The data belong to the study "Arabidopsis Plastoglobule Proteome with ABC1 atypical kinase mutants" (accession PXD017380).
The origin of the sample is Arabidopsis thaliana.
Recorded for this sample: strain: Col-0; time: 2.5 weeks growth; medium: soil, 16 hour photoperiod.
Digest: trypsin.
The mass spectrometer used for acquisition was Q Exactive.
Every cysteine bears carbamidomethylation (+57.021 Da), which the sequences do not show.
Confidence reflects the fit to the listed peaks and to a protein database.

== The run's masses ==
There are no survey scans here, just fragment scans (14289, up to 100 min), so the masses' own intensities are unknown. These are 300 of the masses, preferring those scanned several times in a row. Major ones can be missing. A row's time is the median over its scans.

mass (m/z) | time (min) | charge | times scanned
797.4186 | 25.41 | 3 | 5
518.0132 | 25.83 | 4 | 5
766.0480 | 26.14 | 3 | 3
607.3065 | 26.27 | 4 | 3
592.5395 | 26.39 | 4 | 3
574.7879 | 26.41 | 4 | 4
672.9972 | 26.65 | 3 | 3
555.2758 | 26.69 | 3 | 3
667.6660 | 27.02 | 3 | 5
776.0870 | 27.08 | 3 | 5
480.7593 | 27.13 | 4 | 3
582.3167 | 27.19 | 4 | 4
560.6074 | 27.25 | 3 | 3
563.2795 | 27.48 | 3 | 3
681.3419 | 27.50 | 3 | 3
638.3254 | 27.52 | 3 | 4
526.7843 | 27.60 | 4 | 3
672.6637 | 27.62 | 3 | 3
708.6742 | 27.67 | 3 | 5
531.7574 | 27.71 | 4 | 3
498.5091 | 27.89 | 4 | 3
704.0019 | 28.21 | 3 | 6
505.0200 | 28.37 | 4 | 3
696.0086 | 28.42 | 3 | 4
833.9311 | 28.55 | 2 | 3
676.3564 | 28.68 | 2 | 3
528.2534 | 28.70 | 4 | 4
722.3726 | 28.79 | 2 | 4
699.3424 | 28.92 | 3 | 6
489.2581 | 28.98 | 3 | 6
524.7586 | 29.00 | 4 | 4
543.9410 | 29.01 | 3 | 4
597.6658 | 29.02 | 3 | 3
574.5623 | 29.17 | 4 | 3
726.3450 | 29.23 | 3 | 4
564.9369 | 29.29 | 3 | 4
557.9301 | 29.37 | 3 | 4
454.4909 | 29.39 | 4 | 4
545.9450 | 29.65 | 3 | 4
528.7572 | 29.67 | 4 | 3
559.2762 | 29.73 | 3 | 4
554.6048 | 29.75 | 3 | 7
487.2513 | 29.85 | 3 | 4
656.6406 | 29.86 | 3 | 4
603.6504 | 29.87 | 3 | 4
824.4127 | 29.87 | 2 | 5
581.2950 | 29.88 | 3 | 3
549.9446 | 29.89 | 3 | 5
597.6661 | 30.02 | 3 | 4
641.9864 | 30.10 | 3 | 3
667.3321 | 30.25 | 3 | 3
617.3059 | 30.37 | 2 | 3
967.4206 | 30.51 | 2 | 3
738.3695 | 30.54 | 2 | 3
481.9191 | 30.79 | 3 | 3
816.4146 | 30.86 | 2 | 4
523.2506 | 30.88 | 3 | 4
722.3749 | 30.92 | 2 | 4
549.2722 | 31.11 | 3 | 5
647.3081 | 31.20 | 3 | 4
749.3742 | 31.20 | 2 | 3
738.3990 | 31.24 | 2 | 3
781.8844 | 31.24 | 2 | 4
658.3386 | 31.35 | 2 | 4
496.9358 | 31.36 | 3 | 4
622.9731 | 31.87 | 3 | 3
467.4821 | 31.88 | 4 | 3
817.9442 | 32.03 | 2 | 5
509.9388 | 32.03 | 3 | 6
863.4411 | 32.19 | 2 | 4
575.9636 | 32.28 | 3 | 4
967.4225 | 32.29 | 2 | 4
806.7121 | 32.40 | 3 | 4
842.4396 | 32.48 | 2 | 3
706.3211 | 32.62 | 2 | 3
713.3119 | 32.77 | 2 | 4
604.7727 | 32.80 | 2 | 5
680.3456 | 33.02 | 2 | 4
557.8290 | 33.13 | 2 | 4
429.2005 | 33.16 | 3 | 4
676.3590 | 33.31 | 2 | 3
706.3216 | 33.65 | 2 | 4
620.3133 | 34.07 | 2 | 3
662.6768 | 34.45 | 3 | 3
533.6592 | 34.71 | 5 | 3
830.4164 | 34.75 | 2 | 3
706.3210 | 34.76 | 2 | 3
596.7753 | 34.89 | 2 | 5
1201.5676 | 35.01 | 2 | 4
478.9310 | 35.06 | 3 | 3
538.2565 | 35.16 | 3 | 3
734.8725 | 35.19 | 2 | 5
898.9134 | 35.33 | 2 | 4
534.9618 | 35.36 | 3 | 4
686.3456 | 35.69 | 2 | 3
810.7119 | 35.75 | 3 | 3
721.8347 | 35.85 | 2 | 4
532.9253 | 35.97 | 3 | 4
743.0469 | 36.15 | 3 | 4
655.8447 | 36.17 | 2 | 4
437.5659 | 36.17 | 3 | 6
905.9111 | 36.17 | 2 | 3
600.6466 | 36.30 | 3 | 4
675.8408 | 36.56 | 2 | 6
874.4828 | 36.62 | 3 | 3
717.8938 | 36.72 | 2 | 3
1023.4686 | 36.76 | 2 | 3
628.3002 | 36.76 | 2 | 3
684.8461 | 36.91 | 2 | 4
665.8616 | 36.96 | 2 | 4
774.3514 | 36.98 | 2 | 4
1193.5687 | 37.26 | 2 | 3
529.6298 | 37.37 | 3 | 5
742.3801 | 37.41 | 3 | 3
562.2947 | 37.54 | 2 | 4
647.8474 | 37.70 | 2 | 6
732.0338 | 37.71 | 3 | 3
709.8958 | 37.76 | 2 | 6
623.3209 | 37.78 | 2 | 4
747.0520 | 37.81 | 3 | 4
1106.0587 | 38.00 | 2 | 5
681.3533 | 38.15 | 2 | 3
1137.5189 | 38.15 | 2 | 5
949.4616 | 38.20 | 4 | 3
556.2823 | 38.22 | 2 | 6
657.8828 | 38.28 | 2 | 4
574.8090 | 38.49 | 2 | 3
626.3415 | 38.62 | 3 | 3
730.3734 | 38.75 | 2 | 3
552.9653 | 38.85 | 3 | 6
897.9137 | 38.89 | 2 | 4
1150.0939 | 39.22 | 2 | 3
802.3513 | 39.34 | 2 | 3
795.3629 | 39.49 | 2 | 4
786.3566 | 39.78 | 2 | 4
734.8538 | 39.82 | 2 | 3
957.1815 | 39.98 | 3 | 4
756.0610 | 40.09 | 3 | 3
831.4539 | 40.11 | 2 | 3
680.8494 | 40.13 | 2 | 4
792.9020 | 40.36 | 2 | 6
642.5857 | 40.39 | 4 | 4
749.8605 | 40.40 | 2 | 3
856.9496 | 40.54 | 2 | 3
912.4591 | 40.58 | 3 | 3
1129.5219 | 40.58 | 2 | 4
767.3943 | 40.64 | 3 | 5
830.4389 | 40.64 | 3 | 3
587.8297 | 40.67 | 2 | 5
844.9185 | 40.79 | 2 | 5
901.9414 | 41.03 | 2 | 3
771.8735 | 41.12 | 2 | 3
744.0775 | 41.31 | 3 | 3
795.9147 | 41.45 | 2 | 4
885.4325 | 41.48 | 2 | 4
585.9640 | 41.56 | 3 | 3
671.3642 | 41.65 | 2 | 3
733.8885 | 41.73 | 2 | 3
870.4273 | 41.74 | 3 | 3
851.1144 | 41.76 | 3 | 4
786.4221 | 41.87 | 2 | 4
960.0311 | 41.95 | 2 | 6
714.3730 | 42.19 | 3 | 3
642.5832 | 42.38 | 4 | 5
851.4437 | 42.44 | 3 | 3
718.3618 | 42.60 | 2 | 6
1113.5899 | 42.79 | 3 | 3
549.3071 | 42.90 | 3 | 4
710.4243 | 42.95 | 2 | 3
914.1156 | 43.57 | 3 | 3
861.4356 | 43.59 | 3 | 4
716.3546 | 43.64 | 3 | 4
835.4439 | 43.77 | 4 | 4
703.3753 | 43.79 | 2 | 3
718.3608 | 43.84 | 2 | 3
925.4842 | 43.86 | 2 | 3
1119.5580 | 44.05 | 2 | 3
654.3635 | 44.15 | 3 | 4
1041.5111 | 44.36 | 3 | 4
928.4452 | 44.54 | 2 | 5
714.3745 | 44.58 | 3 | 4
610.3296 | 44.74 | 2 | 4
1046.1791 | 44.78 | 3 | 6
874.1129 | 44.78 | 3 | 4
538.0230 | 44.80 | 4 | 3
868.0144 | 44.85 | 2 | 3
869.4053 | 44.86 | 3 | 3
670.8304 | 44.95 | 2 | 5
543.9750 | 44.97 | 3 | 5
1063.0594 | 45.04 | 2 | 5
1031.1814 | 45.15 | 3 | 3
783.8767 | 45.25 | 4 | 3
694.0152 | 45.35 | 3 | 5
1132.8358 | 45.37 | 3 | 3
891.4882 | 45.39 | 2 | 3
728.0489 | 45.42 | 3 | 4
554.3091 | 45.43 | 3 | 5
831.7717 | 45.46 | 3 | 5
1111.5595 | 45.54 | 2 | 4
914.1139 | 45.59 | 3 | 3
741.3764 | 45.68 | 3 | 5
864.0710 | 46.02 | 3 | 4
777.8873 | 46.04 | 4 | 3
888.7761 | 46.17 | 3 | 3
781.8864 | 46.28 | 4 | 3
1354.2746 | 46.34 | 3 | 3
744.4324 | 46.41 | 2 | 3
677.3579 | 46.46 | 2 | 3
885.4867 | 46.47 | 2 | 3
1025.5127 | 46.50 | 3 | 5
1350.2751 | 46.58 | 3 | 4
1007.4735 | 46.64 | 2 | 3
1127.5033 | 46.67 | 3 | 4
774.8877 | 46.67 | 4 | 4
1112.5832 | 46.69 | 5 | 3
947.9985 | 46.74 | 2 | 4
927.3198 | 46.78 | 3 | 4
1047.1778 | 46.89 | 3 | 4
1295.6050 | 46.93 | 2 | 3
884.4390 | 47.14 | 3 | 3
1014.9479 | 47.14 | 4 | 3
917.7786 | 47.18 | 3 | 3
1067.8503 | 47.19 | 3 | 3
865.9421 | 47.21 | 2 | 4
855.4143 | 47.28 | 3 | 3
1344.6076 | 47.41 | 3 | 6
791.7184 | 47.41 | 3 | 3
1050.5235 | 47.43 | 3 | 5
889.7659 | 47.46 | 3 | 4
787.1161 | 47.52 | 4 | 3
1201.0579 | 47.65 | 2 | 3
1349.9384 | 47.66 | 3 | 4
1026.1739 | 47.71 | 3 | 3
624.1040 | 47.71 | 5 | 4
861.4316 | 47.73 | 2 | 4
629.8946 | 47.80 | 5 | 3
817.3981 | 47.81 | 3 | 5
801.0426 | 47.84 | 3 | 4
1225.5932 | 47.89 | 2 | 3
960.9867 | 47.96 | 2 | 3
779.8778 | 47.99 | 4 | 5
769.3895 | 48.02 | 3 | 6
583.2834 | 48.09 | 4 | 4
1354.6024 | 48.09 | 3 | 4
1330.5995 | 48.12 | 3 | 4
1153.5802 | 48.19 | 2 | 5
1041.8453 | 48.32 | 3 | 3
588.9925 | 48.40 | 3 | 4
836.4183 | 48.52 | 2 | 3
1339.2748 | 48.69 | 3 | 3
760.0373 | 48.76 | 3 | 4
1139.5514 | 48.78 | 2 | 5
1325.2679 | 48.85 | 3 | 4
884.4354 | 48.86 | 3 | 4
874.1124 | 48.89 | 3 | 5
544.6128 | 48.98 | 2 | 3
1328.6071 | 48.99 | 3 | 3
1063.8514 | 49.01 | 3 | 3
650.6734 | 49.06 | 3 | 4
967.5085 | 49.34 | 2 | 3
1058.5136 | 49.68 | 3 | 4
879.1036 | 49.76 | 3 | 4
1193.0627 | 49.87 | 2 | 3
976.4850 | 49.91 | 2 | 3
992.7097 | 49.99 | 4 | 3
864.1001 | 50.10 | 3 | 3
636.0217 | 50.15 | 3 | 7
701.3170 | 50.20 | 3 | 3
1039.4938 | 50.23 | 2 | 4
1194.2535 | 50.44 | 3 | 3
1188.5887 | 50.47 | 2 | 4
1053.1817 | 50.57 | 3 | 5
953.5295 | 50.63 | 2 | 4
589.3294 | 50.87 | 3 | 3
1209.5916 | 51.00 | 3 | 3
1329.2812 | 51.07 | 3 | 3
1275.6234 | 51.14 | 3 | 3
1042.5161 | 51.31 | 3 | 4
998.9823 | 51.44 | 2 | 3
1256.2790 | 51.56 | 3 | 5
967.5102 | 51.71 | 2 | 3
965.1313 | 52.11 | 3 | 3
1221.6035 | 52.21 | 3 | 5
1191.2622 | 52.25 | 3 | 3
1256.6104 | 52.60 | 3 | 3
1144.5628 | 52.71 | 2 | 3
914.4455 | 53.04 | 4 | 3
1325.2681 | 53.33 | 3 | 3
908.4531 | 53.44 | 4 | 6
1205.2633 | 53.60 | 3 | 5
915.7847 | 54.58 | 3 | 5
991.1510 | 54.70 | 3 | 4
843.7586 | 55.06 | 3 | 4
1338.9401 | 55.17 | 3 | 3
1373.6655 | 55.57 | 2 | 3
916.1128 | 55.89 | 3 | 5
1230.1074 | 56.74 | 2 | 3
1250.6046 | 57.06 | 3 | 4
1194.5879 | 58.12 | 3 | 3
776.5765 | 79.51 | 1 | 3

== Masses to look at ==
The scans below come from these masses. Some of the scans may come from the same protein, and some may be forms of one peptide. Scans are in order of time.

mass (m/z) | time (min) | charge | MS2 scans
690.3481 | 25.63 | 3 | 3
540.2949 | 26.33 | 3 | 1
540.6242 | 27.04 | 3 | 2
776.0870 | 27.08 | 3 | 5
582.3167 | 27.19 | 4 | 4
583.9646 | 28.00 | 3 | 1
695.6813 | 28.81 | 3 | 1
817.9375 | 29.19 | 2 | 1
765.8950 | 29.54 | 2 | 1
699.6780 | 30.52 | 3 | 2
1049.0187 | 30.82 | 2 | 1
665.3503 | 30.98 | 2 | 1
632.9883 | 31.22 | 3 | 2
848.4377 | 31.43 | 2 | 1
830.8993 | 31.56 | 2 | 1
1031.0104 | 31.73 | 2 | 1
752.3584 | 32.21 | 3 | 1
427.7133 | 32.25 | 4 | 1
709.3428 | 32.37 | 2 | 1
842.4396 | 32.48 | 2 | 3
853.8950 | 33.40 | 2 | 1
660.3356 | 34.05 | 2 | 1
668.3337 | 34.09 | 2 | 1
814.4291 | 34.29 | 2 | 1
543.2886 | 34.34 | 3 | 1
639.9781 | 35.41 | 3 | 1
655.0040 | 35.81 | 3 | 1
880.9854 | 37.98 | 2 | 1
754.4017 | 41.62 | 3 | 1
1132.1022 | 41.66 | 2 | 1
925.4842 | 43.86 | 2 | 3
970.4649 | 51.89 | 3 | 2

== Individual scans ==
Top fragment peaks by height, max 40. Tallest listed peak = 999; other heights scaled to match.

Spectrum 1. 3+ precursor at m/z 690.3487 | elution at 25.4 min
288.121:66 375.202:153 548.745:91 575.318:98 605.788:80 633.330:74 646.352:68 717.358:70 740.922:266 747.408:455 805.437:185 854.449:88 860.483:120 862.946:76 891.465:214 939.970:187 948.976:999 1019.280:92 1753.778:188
Assigned peaks:
375.20	y4
575.32	y6 +TV
646.35	y7 +A
747.41	y8 +T
860.48	y9 +I
740.92	y15++
805.44	y16++ +E
862.95	y17++ +D
891.47	y18++ +G
948.98	y19++ +D
288.12	b3 +TAD
548.75	b11++
854.45	y17-NH3++
939.97	y19-H2O++
Proposed peptide: TADGDEGGKHQLITATVNGGK - very high

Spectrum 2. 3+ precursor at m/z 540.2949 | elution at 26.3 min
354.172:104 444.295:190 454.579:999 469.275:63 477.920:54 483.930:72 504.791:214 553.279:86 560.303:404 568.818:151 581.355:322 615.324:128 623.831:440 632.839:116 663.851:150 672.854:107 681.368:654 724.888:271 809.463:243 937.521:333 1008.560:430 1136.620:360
Assigned peaks:
444.30	y4
581.36	y5 +H
809.46	y7 +EV
937.52	y8 +Q
1008.56	y9 +A
504.79	y9++
1136.62	y10 +Q
568.82	y10++
632.84	y11++ +Q
681.37	y12++ +P
454.58	y12+++
724.89	y13++ +S
560.30	y10-NH3++
623.83	y11-H2O++
672.85	y12-NH3++
553.28	int. PQQAQ
Proposed peptide: VASPQQAQEVHVAVR - very high

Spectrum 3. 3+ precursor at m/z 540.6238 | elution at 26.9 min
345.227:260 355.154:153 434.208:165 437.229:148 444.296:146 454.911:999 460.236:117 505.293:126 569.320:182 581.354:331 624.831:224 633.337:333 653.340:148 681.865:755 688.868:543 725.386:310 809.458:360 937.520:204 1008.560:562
Relative to scan 2, the neutral mass is about 0.99 Da heavier. The peaks in common include that scan's y4, y5, y8 and y9. Shifted by that mass, divided by the ion's charge: that scan's y11++ to 633.34, y12++ to 681.87, y12+++ to 454.91, y13++ to 725.39.
Assigned peaks:
345.23	y3 +AVR
444.30	y4 +V
581.35	y5 +H
937.52	y8 +QEV
1008.56	y9 +A
633.34	y11++ +Q[+0.9840]Q
681.87	y12++ +P
454.91	y12+++
725.39	y13++ +S
624.83	y11-NH3++
Proposed peptide: VASPQ[+0.9840]QAQEVHVAVR - low or VASPQQ[+0.9840]AQEVHVAVR - very low
Localization is not certain.

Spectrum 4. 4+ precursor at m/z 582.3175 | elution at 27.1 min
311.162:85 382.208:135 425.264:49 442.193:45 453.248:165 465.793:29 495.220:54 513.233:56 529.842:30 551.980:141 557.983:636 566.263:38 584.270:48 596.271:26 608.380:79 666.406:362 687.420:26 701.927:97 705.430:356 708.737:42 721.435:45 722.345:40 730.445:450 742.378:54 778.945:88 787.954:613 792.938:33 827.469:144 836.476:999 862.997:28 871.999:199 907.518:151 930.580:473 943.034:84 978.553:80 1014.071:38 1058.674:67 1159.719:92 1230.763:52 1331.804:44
Assigned peaks:
608.38	y6
705.43	y7 +P
930.58	y9 +PK
465.79	y9++
1058.67	y10 +K
529.84	y10++
1159.72	y11 +T
1230.76	y12 +A
1331.80	y13 +T
666.41	y13++
701.93	y14++ +A
730.45	y15++ +G
787.95	y16++ +D
836.48	y17++ +P
557.98	y17+++
872.00	y18++ +A
907.52	y19++ +A
943.03	y20++ +A
978.55	y21++ +A
1014.07	y22++ +A
708.74	y23+++ +P
442.19	b5
513.23	b6 +A
584.27	b7 +A
721.44	y15-H2O++
778.95	y16-H2O++
827.47	y17-H2O++
863.00	y18-H2O++
495.22	b6-H2O
566.26	b7-H2O
382.21	int. PAAAA
453.25	int. PAAAAA
Proposed peptide: DSPAAAAAPDGATATKPKPPPIGPK - very high

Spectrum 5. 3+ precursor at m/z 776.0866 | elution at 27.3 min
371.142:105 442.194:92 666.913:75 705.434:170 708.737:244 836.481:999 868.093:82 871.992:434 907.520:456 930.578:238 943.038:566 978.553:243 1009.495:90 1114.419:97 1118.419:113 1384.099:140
The same neutral mass as scan 4, in a different charge state and at about the same time. The peaks in common include that scan's y7, y9, y17++, y18++, y19++, y20++, y21++ and y23+++.
Assigned peaks:
705.43	y7
930.58	y9 +PK
836.48	y17++
871.99	y18++ +A
907.52	y19++ +A
943.04	y20++ +A
978.55	y21++ +A
708.74	y23+++ +PA
442.19	b5
Proposed peptide: DSPAAAAAPDGATATKPKPPPIGPK - high

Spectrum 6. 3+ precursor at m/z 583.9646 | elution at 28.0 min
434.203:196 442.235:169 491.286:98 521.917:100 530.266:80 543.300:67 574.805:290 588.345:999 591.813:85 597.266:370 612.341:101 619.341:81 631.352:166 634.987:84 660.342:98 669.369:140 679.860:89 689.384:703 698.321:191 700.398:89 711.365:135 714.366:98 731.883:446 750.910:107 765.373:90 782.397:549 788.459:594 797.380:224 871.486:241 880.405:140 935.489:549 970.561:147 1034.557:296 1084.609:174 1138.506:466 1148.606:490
Assigned peaks:
491.29	y4
588.35	y5 +P
689.38	y6 +T
788.46	y7 +V
935.49	y8 +M[+15.9949]
1034.56	y9 +V
1148.61	y10 +N
574.81	y10++
631.35	y11++ +L
731.88	y13++ +SN
782.40	y14++ +T
871.49	y8-CH4SO
970.56	y9-CH4SO
1084.61	y10-CH4SO
679.86	y12-NH3++
698.32	b7-H2O
797.38	b8-H2O
Proposed peptide: DATSNLNVM[+15.9949]VTPTDKK - very high

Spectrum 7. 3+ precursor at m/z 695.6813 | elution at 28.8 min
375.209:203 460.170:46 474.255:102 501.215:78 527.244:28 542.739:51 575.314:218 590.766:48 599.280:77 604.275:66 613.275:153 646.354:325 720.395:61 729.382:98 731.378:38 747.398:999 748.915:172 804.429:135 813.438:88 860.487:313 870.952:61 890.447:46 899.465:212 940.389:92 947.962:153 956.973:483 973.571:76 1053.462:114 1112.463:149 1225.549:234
Compared with scan 1, the neutral mass is about 16.00 Da heavier. Shared peaks include that scan's y6, y7, y8 and y9. Shifted by that mass, divided by the ion's charge: scan 1's y15++ to 748.92, y16++ to 813.44, y17++ to 870.95, y18++ to 899.47, y19++ to 956.97.
Assigned peaks:
575.31	y6
646.35	y7 +A
747.40	y8 +T
860.49	y9 +I
973.57	y10 +L
748.92	y15++
813.44	y16++ +E
870.95	y17++ +D
899.47	y18++ +G
956.97	y19++ +D
460.17	b5
1112.46	b11
1225.55	b12 +L
613.28	b12++
804.43	y16-H2O++
890.45	y18-H2O++
947.96	y19-H2O++
604.28	b12-H2O++
Proposed peptide: TADGDEGGKH[+15.9949]QLITATVNGGK - moderate

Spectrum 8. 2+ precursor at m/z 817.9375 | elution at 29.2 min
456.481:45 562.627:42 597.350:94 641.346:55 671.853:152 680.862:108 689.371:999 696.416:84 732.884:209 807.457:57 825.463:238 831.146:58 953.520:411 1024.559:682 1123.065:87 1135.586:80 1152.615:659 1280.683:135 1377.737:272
Relative to scan 2, this peptide measures about 16.00 Da heavier. Shifted by that mass: scan 2's y5 to 597.35, y7 to 825.46, y8 to 953.52, y9 to 1024.56, y10 to 1152.62.
Assigned peaks:
597.35	y5
696.42	y6 +V
825.46	y7 +E
953.52	y8 +Q
1024.56	y9 +A
1152.62	y10 +Q
1280.68	y11 +Q
1377.74	y12 +P
689.37	y12++
732.88	y13++ +S
807.46	y7-H2O
1135.59	y10-NH3
680.86	y12-NH3++
Proposed peptide: VASPQQAQEVH[+15.9949]VAVR - moderate

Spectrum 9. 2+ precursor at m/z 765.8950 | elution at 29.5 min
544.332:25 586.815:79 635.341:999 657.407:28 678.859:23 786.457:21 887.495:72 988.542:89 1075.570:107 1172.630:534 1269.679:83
Assigned peaks:
657.41	y5
786.46	y6 +E
887.50	y7 +T
988.54	y8 +T
1075.57	y9 +S
1172.63	y10 +P
586.82	y10++
1269.68	y11 +P
635.34	y11++
678.86	y12++ +S
Proposed peptide: SSSPPSTTELQIQR - very high

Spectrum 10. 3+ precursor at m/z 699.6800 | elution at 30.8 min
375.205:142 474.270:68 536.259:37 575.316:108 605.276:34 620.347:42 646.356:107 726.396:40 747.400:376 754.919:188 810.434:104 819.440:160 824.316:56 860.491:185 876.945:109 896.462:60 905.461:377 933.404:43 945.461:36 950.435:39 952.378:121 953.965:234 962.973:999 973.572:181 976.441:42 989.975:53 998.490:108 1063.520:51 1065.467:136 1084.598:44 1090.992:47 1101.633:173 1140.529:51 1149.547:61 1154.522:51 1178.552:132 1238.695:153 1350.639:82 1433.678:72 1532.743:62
Against scan 1, the neutral mass is about 27.99 Da heavier. The peaks in common include scan 1's y4, y6, y7, y8 and y9. Moved by the same mass, divided by the ion's charge: that scan's y15++ to 754.92, y16++ to 819.44, y17++ to 876.95, y18++ to 905.46, y19++ to 962.97.
Assigned peaks:
375.21	y4
474.27	y5 +V
575.32	y6 +T
646.36	y7 +A
747.40	y8 +T
860.49	y9 +I
973.57	y10 +L
1101.63	y11 +Q
1238.70	y12 +H
726.40	y14++ +GK[+27.9949]
754.92	y15++ +G
819.44	y16++ +E
876.95	y17++ +D
905.46	y18++ +G
962.97	y19++ +D
998.49	y20++ +A
1350.64	b13
1084.60	y11-NH3
810.43	y16-H2O++
896.46	y18-H2O++
953.97	y19-H2O++
989.98	y20-NH3++
1433.68	b14-H2O
Proposed peptide: TADGDEGGK[+27.9949]HQLITATVNGGK - high

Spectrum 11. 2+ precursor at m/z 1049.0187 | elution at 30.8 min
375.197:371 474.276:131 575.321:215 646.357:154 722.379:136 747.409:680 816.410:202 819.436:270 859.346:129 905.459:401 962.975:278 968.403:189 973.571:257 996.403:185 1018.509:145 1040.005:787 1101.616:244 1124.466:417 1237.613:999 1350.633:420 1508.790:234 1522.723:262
The same neutral mass as scan 10, at another charge and at about the same time. Shared peaks include scan 10's y6, y7, y8, y10, y11, y16++, y18++ and y19++.
Assigned peaks:
375.20	y4
474.28	y5 +V
575.32	y6 +T
646.36	y7 +A
747.41	y8 +T
973.57	y10 +LI
1101.62	y11 +Q
819.44	y16++
905.46	y18++ +GD
962.98	y19++ +D
859.35	b9
996.40	b10 +H
1124.47	b11 +Q
1350.63	b13 +LI
1522.72	b15 +TA
1040.01	prec-H2O++
Proposed peptide: TADGDEGGK[+27.9949]HQLITATVNGGK - high

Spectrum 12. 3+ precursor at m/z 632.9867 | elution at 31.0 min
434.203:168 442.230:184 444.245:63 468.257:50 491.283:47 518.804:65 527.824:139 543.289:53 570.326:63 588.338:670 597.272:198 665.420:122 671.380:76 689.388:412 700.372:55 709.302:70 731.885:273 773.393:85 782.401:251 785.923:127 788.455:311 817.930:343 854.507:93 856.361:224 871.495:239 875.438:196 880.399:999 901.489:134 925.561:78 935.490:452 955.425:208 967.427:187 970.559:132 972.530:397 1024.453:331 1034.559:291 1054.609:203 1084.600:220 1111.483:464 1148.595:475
Against scan 6, the neutral mass is about 147.07 Da heavier. Recurring here: scan 6's y5, y6, y7, y8, y9, y10, y13++ and y14++.
Assigned peaks:
491.28	y4
588.34	y5 +P
689.39	y6 +T
788.46	y7 +V
935.49	y8 +M[+15.9949]
1034.56	y9 +V
1148.60	y10 +N
731.89	y13++ +SNL
782.40	y14++ +T
817.93	y15++ +A
875.44	y16++ +D
570.33	y5-H2O
671.38	y6-H2O
871.50	y8-CH4SO
970.56	y9-CH4SO
1084.60	y10-CH4SO
773.39	y14-H2O++
785.92	y15-CH4SO++
442.23	int. PTDK
Proposed peptide: FDATSNLNVM[+15.9949]VTPTDKK - very high

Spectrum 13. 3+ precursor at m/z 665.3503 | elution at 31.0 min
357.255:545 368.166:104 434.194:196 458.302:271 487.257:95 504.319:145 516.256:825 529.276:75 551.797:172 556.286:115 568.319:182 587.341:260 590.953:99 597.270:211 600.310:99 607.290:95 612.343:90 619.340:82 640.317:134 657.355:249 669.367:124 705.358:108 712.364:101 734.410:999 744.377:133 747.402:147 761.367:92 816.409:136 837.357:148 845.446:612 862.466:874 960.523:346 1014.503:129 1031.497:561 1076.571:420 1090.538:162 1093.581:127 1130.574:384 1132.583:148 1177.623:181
Assigned peaks:
357.26	y3 +PLK
458.30	y4 +T
587.34	y5 +E
734.41	y6 +F
862.47	y7 +Q
1076.57	y9 +DV
1177.62	y10 +T
487.26	b4
657.36	b6 +VA
744.38	b7 +S
1031.50	b10 +ATD
516.26	b10++
1130.57	b11 +V
845.45	y7-NH3
568.32	b5-H2O
Proposed peptide: KDDKVASATDVQFETPLK picked at isotope +2 - very high

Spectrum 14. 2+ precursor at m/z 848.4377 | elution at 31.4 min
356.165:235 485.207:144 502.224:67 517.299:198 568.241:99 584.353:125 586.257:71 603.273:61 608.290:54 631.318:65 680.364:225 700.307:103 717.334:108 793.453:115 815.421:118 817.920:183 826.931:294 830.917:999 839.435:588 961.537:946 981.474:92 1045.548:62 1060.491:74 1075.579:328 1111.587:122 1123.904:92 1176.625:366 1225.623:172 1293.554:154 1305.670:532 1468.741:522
Assigned peaks: none
Proposed peptide: no confident match

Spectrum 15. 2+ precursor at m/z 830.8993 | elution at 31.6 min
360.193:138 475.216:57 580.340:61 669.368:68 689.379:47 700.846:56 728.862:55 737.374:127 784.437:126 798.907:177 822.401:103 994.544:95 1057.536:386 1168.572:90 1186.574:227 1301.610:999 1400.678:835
Assigned peaks:
580.34	y5
784.44	y7 +GF
1057.54	y10 +GSE
1186.57	y11 +E
1301.61	y12 +D
1400.68	y13 +V
700.85	y13++
360.19	b3 +M[+15.9949]IV
475.22	b4 +D
1168.57	y11-H2O
822.40	prec-NH3++
Proposed peptide: M[+15.9949]IVDEGSEGFGFTKK - high

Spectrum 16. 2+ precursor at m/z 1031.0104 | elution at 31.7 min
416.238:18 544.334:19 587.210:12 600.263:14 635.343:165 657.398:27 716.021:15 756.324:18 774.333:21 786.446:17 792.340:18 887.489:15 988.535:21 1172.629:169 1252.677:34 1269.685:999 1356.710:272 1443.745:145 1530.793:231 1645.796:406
Against scan 9, this peptide measures about 530.23 Da heavier. Shared peaks include scan 9's y5, y6, y7, y8, y10, y11 and y11++.
Assigned peaks:
657.40	y5
786.45	y6 +E
887.49	y7 +T
988.54	y8 +T
1172.63	y10 +PS
1269.69	y11 +P
635.34	y11++
1356.71	y12 +S
1443.75	y13 +S
1530.79	y14 +S
1645.80	y15 +D
792.34	b9
1252.68	y11-NH3
600.26	b7-H2O
774.33	b9-H2O
Proposed peptide: GSTAVDSSSPPSTTELQIQR - very high

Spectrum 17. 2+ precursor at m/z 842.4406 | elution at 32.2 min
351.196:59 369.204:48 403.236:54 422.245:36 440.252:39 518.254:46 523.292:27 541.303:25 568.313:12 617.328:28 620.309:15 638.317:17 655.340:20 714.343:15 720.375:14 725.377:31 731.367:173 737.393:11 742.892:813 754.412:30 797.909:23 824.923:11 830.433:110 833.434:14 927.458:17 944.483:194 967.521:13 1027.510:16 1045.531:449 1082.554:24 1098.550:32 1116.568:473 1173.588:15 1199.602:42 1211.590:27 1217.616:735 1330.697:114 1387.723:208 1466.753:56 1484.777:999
Assigned peaks:
518.25	y4
617.33	y5 +V
731.37	y6 +N
830.43	y7 +V
944.48	y8 +N
1045.53	y9 +T
1116.57	y10 +A
1217.62	y11 +T
1330.70	y12 +L
1387.72	y13 +G
1484.78	y14 +P
742.89	y14++
568.31	b6
714.34	y6-NH3
927.46	y8-NH3
1098.55	y10-H2O
1199.60	y11-H2O
1466.75	y14-H2O
797.91	y15-H2O++
833.43	prec-H2O++
440.25	int. PGLTA
541.30	int. PGLTAT
Proposed peptide: AQPGLTATNVNVDEVR - very high

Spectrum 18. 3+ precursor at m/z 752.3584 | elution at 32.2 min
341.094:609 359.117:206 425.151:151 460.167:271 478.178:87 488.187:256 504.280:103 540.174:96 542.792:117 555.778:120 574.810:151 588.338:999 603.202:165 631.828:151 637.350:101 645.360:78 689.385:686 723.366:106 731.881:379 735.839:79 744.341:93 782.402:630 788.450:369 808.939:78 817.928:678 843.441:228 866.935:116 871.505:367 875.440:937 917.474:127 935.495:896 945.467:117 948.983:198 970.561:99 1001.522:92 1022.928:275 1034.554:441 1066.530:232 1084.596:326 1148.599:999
Relative to scan 12, this peptide measures about 358.12 Da heavier. The peaks in common include that scan's y7, y8, y9, y10, y13++, y14++, y15++ and y16++.
Assigned peaks:
588.34	y5
689.39	y6 +T
788.45	y7 +V
935.50	y8 +M[+15.9949]
1034.55	y9 +V
1148.60	y10 +N
574.81	y10++
731.88	y13++ +SNL
782.40	y14++ +T
817.93	y15++ +A
875.44	y16++ +D
948.98	y17++ +F
359.12	b3 +EDN
917.47	y8-H2O
970.56	y9-CH4SO
1084.60	y10-CH4SO
723.37	y13-NH3++
843.44	y16-CH4SO++
866.94	y16-NH3++
603.20	b5-H2O
Proposed peptide: EDNFDATSNLNVM[+15.9949]VTPTDKK - very high

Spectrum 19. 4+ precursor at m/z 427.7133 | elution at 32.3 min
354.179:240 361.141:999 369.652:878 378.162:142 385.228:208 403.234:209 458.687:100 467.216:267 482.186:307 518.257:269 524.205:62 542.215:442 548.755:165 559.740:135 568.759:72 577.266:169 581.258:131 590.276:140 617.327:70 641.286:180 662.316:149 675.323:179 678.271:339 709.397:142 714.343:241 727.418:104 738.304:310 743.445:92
Assigned peaks:
403.23	y3 +EVR
542.22	y4 +D[+23.9581]
641.29	y5 +V
378.16	y6++ +N
354.18	b4
524.21	y4-H2O
738.30	y6-NH3
369.65	y6-NH3++
Proposed peptide: AQPGLTATNVNVDEVR with an aluminium ion in place of three protons (+23.958 Da); the site is not settled - low

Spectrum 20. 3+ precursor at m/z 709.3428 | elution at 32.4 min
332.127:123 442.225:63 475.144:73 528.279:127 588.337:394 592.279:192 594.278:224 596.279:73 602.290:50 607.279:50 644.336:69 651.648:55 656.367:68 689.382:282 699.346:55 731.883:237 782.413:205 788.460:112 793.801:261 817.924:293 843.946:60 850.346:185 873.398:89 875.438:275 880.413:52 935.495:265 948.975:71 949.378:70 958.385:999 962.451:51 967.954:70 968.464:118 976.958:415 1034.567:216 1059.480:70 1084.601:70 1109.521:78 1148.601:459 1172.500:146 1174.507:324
Relative to scan 18, the neutral mass is about 129.05 Da lighter. Recurring here: that scan's y8, y9, y10, y13++, y14++, y15++, y16++ and y17++.
Assigned peaks:
588.34	y5
689.38	y6 +T
788.46	y7 +V
935.50	y8 +M[+15.9949]
1034.57	y9 +V
1148.60	y10 +N
731.88	y13++ +SNL
782.41	y14++ +T
817.92	y15++ +A
875.44	y16++ +D
948.98	y17++ +F
1084.60	y10-CH4SO
475.14	b4-NH3
1174.51	b11-NH3
Proposed peptide: DNFDATSNLNVM[+15.9949]VTPTDKK - very high

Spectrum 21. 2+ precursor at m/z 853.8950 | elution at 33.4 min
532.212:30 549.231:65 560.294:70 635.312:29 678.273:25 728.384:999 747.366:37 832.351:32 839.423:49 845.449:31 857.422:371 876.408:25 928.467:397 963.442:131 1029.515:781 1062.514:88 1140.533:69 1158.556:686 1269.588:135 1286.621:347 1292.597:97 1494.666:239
Assigned peaks:
560.29	y4
728.38	y6 +PA
857.42	y7 +E
928.47	y8 +A
1029.52	y9 +T
1158.56	y10 +E
1286.62	y11 +Q
549.23	b5
678.27	b6 +E
839.42	y7-H2O
1140.53	y10-H2O
1269.59	y11-NH3
832.35	b8-H2O
Proposed peptide: SGFEQETAEPAWQAR - very high

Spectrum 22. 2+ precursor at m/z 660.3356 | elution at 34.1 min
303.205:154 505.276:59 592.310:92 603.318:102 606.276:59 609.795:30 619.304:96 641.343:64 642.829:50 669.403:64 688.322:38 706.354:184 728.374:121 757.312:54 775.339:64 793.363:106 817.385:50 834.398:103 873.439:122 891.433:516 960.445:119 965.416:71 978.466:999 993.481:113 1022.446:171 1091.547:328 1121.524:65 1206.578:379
Assigned peaks:
303.21	y3 +VGK
505.28	y4 +W[+15.9949]
592.31	y5 +S
706.35	y6 +N
891.43	y8 +GQ
978.47	y9 +S
1091.55	y10 +I
1206.58	y11 +D
817.39	y7-NH3
960.45	y9-H2O
Proposed peptide: IDISGQNSW[+15.9949]VGK - high

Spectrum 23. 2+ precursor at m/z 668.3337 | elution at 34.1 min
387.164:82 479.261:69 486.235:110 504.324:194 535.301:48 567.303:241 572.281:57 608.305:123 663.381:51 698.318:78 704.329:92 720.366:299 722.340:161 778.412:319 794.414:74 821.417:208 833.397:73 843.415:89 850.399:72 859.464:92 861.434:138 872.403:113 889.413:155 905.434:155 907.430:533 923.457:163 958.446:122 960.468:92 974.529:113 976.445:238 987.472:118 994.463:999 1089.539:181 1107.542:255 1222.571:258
Against scan 22, this peptide measures about 16.00 Da heavier. Moved by the same mass: that scan's y5 to 608.31, y6 to 722.34, y8 to 907.43, y9 to 994.46, y10 to 1107.54.
Assigned peaks:
608.31	y5
722.34	y6 +N
850.40	y7 +Q
907.43	y8 +G
994.46	y9 +S
1107.54	y10 +I
1222.57	y11 +D
704.33	y6-H2O
889.41	y8-H2O
976.45	y9-H2O
1089.54	y10-H2O
387.16	int. SGQN
Proposed peptide: IDISGQNSW[+31.9898]VGK - high

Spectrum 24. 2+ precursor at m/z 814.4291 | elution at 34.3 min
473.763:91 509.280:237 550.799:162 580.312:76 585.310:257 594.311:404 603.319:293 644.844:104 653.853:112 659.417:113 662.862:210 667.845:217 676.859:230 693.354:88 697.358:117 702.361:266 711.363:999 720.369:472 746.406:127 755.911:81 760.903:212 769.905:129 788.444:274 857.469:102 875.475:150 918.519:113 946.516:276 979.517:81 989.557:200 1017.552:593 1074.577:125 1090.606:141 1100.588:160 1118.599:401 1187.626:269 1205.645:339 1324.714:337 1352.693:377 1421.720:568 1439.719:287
Assigned peaks:
788.44	b7
875.48	b8 +S
946.52	b9 +A
473.76	b9++
1017.55	b10 +A
509.28	b10++
1118.60	b11 +T
603.32	b12++ +S
1352.69	b13 +F
676.86	b13++
720.37	b14++ +S
769.91	b15++ +V
857.47	b8-H2O
1100.59	b11-H2O
550.80	b11-H2O++
1187.63	b12-H2O
594.31	b12-H2O++
667.85	b13-H2O++
1421.72	b14-H2O
711.36	b14-H2O++
760.90	b15-H2O++
918.52	a9
989.56	a10
1090.61	a11
1324.71	a13
Proposed peptide: GARKFVESAATSFSVA - very high

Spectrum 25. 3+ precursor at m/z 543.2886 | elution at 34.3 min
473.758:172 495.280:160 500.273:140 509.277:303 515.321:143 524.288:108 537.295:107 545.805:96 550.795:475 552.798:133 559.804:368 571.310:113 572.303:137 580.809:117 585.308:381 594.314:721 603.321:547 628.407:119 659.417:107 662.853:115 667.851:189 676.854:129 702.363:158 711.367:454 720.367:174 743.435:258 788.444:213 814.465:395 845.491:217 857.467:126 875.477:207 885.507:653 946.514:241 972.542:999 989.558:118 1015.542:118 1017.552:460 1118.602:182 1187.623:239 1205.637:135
Same neutral mass as scan 24, at another charge and at about the same time. The peaks in common include scan 24's b9, b9++, b10, b10++, b11, b12++, b13++ and b14++.
Assigned peaks:
788.44	b7
875.48	b8 +S
946.51	b9 +A
473.76	b9++
1017.55	b10 +A
509.28	b10++
1118.60	b11 +T
559.80	b11++
1205.64	b12 +S
603.32	b12++
676.85	b13++ +F
720.37	b14++ +S
857.47	b8-H2O
500.27	b10-H2O++
550.80	b11-H2O++
1187.62	b12-H2O
594.31	b12-H2O++
667.85	b13-H2O++
711.37	b14-H2O++
989.56	a10
Proposed peptide: GARKFVESAATSFSVA - very high

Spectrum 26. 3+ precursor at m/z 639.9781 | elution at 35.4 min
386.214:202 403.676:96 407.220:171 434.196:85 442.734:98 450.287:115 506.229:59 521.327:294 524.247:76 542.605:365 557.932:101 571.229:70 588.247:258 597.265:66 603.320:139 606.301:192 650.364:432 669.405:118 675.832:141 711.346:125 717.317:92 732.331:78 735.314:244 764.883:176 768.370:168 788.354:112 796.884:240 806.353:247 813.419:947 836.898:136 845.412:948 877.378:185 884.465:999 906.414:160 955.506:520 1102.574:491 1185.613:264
Assigned peaks:
450.29	y3 +FKR
521.33	y4 +A
650.36	y5 +E
813.42	y6 +Y
407.22	y6++
884.47	y7 +A
442.73	y7++
955.51	y8 +A
1102.57	y9 +F
675.83	y11++ +TM[+15.9949]
711.35	y12++ +A
768.37	y13++ +N
796.88	y14++ +G
845.41	y15++ +P
1185.61	y10-CH4SO
764.88	y14-CH4SO++
836.90	y15-NH3++
588.25	int. PGNATM[+15.9949]
Proposed peptide: EVPGNATM[+15.9949]FAAYEAFKR - very high

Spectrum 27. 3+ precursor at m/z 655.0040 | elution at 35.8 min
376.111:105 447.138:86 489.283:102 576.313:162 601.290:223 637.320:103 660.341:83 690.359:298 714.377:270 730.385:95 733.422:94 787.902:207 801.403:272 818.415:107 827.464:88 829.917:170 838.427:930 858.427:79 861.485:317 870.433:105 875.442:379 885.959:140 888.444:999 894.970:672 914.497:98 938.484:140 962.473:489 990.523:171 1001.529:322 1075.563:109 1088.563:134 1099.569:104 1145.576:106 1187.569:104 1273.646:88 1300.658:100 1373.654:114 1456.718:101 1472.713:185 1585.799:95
Assigned peaks:
489.28	y4
576.31	y5 +S
690.36	y6 +N
818.42	y7 +Q
875.44	y8 +G
962.47	y9 +S
1075.56	y10 +I
730.39	y13++ +RID
787.90	y14++ +D
838.43	y15++ +T
894.97	y16++ +L
938.48	y17++ +S
660.34	b6
888.44	b8 +ID
1001.53	b9 +I
1088.56	b10 +S
1145.58	b11 +G
1273.65	b12 +Q
637.32	b12++
829.92	y15-NH3++
885.96	y16-H2O++
870.43	b8-H2O
1456.72	b14-H2O
Proposed peptide: SSLTDRIDISGQNSWVGK - very high

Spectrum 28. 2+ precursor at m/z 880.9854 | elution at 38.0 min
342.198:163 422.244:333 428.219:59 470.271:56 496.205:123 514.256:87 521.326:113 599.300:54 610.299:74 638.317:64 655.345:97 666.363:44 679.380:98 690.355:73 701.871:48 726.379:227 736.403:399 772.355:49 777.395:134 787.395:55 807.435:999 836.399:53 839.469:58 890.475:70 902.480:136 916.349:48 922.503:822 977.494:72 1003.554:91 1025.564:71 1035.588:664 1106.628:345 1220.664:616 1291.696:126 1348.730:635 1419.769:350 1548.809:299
Assigned peaks:
422.24	y3 +FQK
736.40	y6 +INS
922.50	y8 +SV
1035.59	y9 +L
1106.63	y10 +A
655.35	b6
726.38	b7 +A
839.47	b8 +L
1025.56	b10 +SV
638.32	b6-NH3
Proposed peptide: DVK[+27.9949]INGALSVINSFQK - low

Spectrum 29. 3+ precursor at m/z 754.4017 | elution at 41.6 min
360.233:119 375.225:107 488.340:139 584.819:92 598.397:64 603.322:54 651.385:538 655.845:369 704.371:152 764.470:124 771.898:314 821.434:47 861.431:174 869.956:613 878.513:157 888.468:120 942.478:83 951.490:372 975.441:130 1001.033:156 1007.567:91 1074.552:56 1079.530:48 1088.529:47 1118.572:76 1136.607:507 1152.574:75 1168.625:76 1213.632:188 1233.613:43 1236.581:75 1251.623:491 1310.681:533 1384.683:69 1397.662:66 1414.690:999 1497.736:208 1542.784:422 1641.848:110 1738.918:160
Assigned peaks:
651.39	y5
764.47	y6 +I
878.51	y7 +N
1007.57	y8 +E
1136.61	y9 +E
1251.62	y10 +D
1414.69	y11 +Y
1542.78	y12 +K
771.90	y12++
1641.85	y13 +V
821.43	y13++
1738.92	y14 +P
869.96	y14++
951.49	y15++ +Y
1001.03	y16++ +V
1074.55	y17++ +F
360.23	b3 +LFV
1497.74	b12
1118.57	y9-H2O
1233.61	y10-H2O
1397.66	y11-NH3
861.43	y14-NH3++
942.48	y15-H2O++
Proposed peptide: LFVYPVKYDEENIYISIR - very high

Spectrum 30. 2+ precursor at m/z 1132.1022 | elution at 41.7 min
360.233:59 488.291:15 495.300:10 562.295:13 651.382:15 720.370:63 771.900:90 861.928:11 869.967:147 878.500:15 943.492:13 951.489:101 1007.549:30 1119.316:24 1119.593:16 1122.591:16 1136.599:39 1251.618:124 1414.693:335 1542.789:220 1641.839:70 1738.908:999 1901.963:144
Assigned peaks:
651.38	y5
878.50	y7 +NI
1007.55	y8 +E
1136.60	y9 +E
1251.62	y10 +D
1414.69	y11 +Y
1542.79	y12 +K
771.90	y12++
1641.84	y13 +V
1738.91	y14 +P
869.97	y14++
1901.96	y15 +Y
951.49	y15++
360.23	b3 +LFV
1122.59	prec-NH3++
488.29	int. YPVK
Proposed peptide: LFVYPVKYDEENIYISIR picked at isotope +2 - very high

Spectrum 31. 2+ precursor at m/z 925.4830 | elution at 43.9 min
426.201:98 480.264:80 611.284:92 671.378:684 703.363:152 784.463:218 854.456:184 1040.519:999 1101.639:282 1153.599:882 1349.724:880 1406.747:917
Assigned peaks:
480.26	y4
854.46	y8
1040.52	y10 +DA
1153.60	y11 +I
1349.72	y13 +PV
1406.75	y14 +G
426.20	b5-H2O
Proposed peptide: SIGDAGPVIDAGGIFAYAR - high

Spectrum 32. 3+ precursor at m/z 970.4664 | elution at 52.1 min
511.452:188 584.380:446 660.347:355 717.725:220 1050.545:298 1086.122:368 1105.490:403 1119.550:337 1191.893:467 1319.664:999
Assigned peaks: none
Proposed peptide: none found

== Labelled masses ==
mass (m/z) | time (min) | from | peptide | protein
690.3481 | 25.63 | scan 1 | TADGDEGGKHQLITATVNGGK | PSBP1 (or a close relative)
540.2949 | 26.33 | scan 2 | VASPQQAQEVHVAVR | TIM
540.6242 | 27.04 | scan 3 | VASPQ[+0.9840]QAQEVHVAVR (site uncertain) | TIM
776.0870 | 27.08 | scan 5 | DSPAAAAAPDGATATKPKPPPIGPK | PSAE1
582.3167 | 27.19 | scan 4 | DSPAAAAAPDGATATKPKPPPIGPK | PSAE1
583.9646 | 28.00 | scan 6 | DATSNLNVM[+15.9949]VTPTDKK | PSBP1
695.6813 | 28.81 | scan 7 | TADGDEGGKH[+15.9949]QLITATVNGGK (uncertain) | PSBP1 (or a close relative), if the peptide is right
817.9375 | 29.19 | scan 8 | VASPQQAQEVH[+15.9949]VAVR (uncertain) | TIM, if the peptide is right
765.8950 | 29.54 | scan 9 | SSSPPSTTELQIQR | F21F14.40
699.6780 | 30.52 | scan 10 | TADGDEGGK[+27.9949]HQLITATVNGGK | PSBP1 (or a close relative)
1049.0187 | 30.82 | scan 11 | TADGDEGGK[+27.9949]HQLITATVNGGK | PSBP1 (or a close relative)
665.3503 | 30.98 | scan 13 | KDDKVASATDVQFETPLK picked at isotope +2 | PDF1B
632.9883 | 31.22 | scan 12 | FDATSNLNVM[+15.9949]VTPTDKK | PSBP1
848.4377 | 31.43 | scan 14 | not assigned | -
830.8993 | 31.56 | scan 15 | M[+15.9949]IVDEGSEGFGFTKK | hypothetical protein (A0A654EN28)
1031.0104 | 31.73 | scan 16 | GSTAVDSSSPPSTTELQIQR | F21F14.40
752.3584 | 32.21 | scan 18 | EDNFDATSNLNVM[+15.9949]VTPTDKK | PSBP1
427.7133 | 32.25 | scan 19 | AQPGLTATNVNVDEVR and an aluminium ion in place of three protons (+23.958 Da), position not fixed by the fragments (only a guess) | hypothetical protein (A0A654EN28), if the peptide is right
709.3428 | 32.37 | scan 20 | DNFDATSNLNVM[+15.9949]VTPTDKK | PSBP1
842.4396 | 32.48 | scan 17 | AQPGLTATNVNVDEVR | hypothetical protein (A0A654EN28)
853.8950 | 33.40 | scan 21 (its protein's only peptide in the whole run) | SGFEQETAEPAWQAR | hypothetical protein (A0A7G2F1K9) (rests on one peptide)
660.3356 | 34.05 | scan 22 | IDISGQNSW[+15.9949]VGK | TIM
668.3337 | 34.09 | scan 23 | IDISGQNSW[+31.9898]VGK | TIM
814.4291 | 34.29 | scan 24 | GARKFVESAATSFSVA | PSBP1
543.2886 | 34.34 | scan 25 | GARKFVESAATSFSVA | PSBP1
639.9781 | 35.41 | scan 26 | EVPGNATM[+15.9949]FAAYEAFKR | BOU
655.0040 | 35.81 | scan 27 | SSLTDRIDISGQNSWVGK | TIM
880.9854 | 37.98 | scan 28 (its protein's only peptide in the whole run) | DVK[+27.9949]INGALSVINSFQK (only a guess) | Signal recognition particle subunit SRP72 (Q9FXD4), if the peptide is right (rests on one peptide)
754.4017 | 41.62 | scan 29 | LFVYPVKYDEENIYISIR | hypothetical protein (A0A654EN28)
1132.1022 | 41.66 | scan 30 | LFVYPVKYDEENIYISIR picked at isotope +2 | hypothetical protein (A0A654EN28)
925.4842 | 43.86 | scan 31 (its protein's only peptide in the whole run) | SIGDAGPVIDAGGIFAYAR | SSU2 (rests on one peptide)
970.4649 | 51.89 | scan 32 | not assigned | -

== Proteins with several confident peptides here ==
- Scans 1, 6, 10, 11, 12, 18, 20, 24 and 25: 6 peptides of Oxygen-evolving enhancer protein 2-1, chloroplastic (PSBP1, Q42029). These scans cover residues 127-146, 212-232 and 248-263 of its 263 residues. 1 of the peptides could also come from a close relative. Scan 7 may belong here too.
- Scans 2, 3, 22, 23 and 27: 3 peptides of Triosephosphate isomerase, chloroplastic (TIM, Q9SKP6). These scans cover residues 113-130 and 235-249 of its 315 residues. Scan 8 may belong here too.
- Scans 9 and 16: 2 peptides of AT3g61870/F21F14_40 (F21F14.40, Q9M277). These scans cover residues 138-157 of its 272 residues.
- Scans 15, 17, 29 and 30: 3 peptides of hypothetical protein (AN1_LOCUS6189, A0A654EN28). These scans cover residues 178-195 and 212-242 of its 287 residues. Scan 19 may belong here too.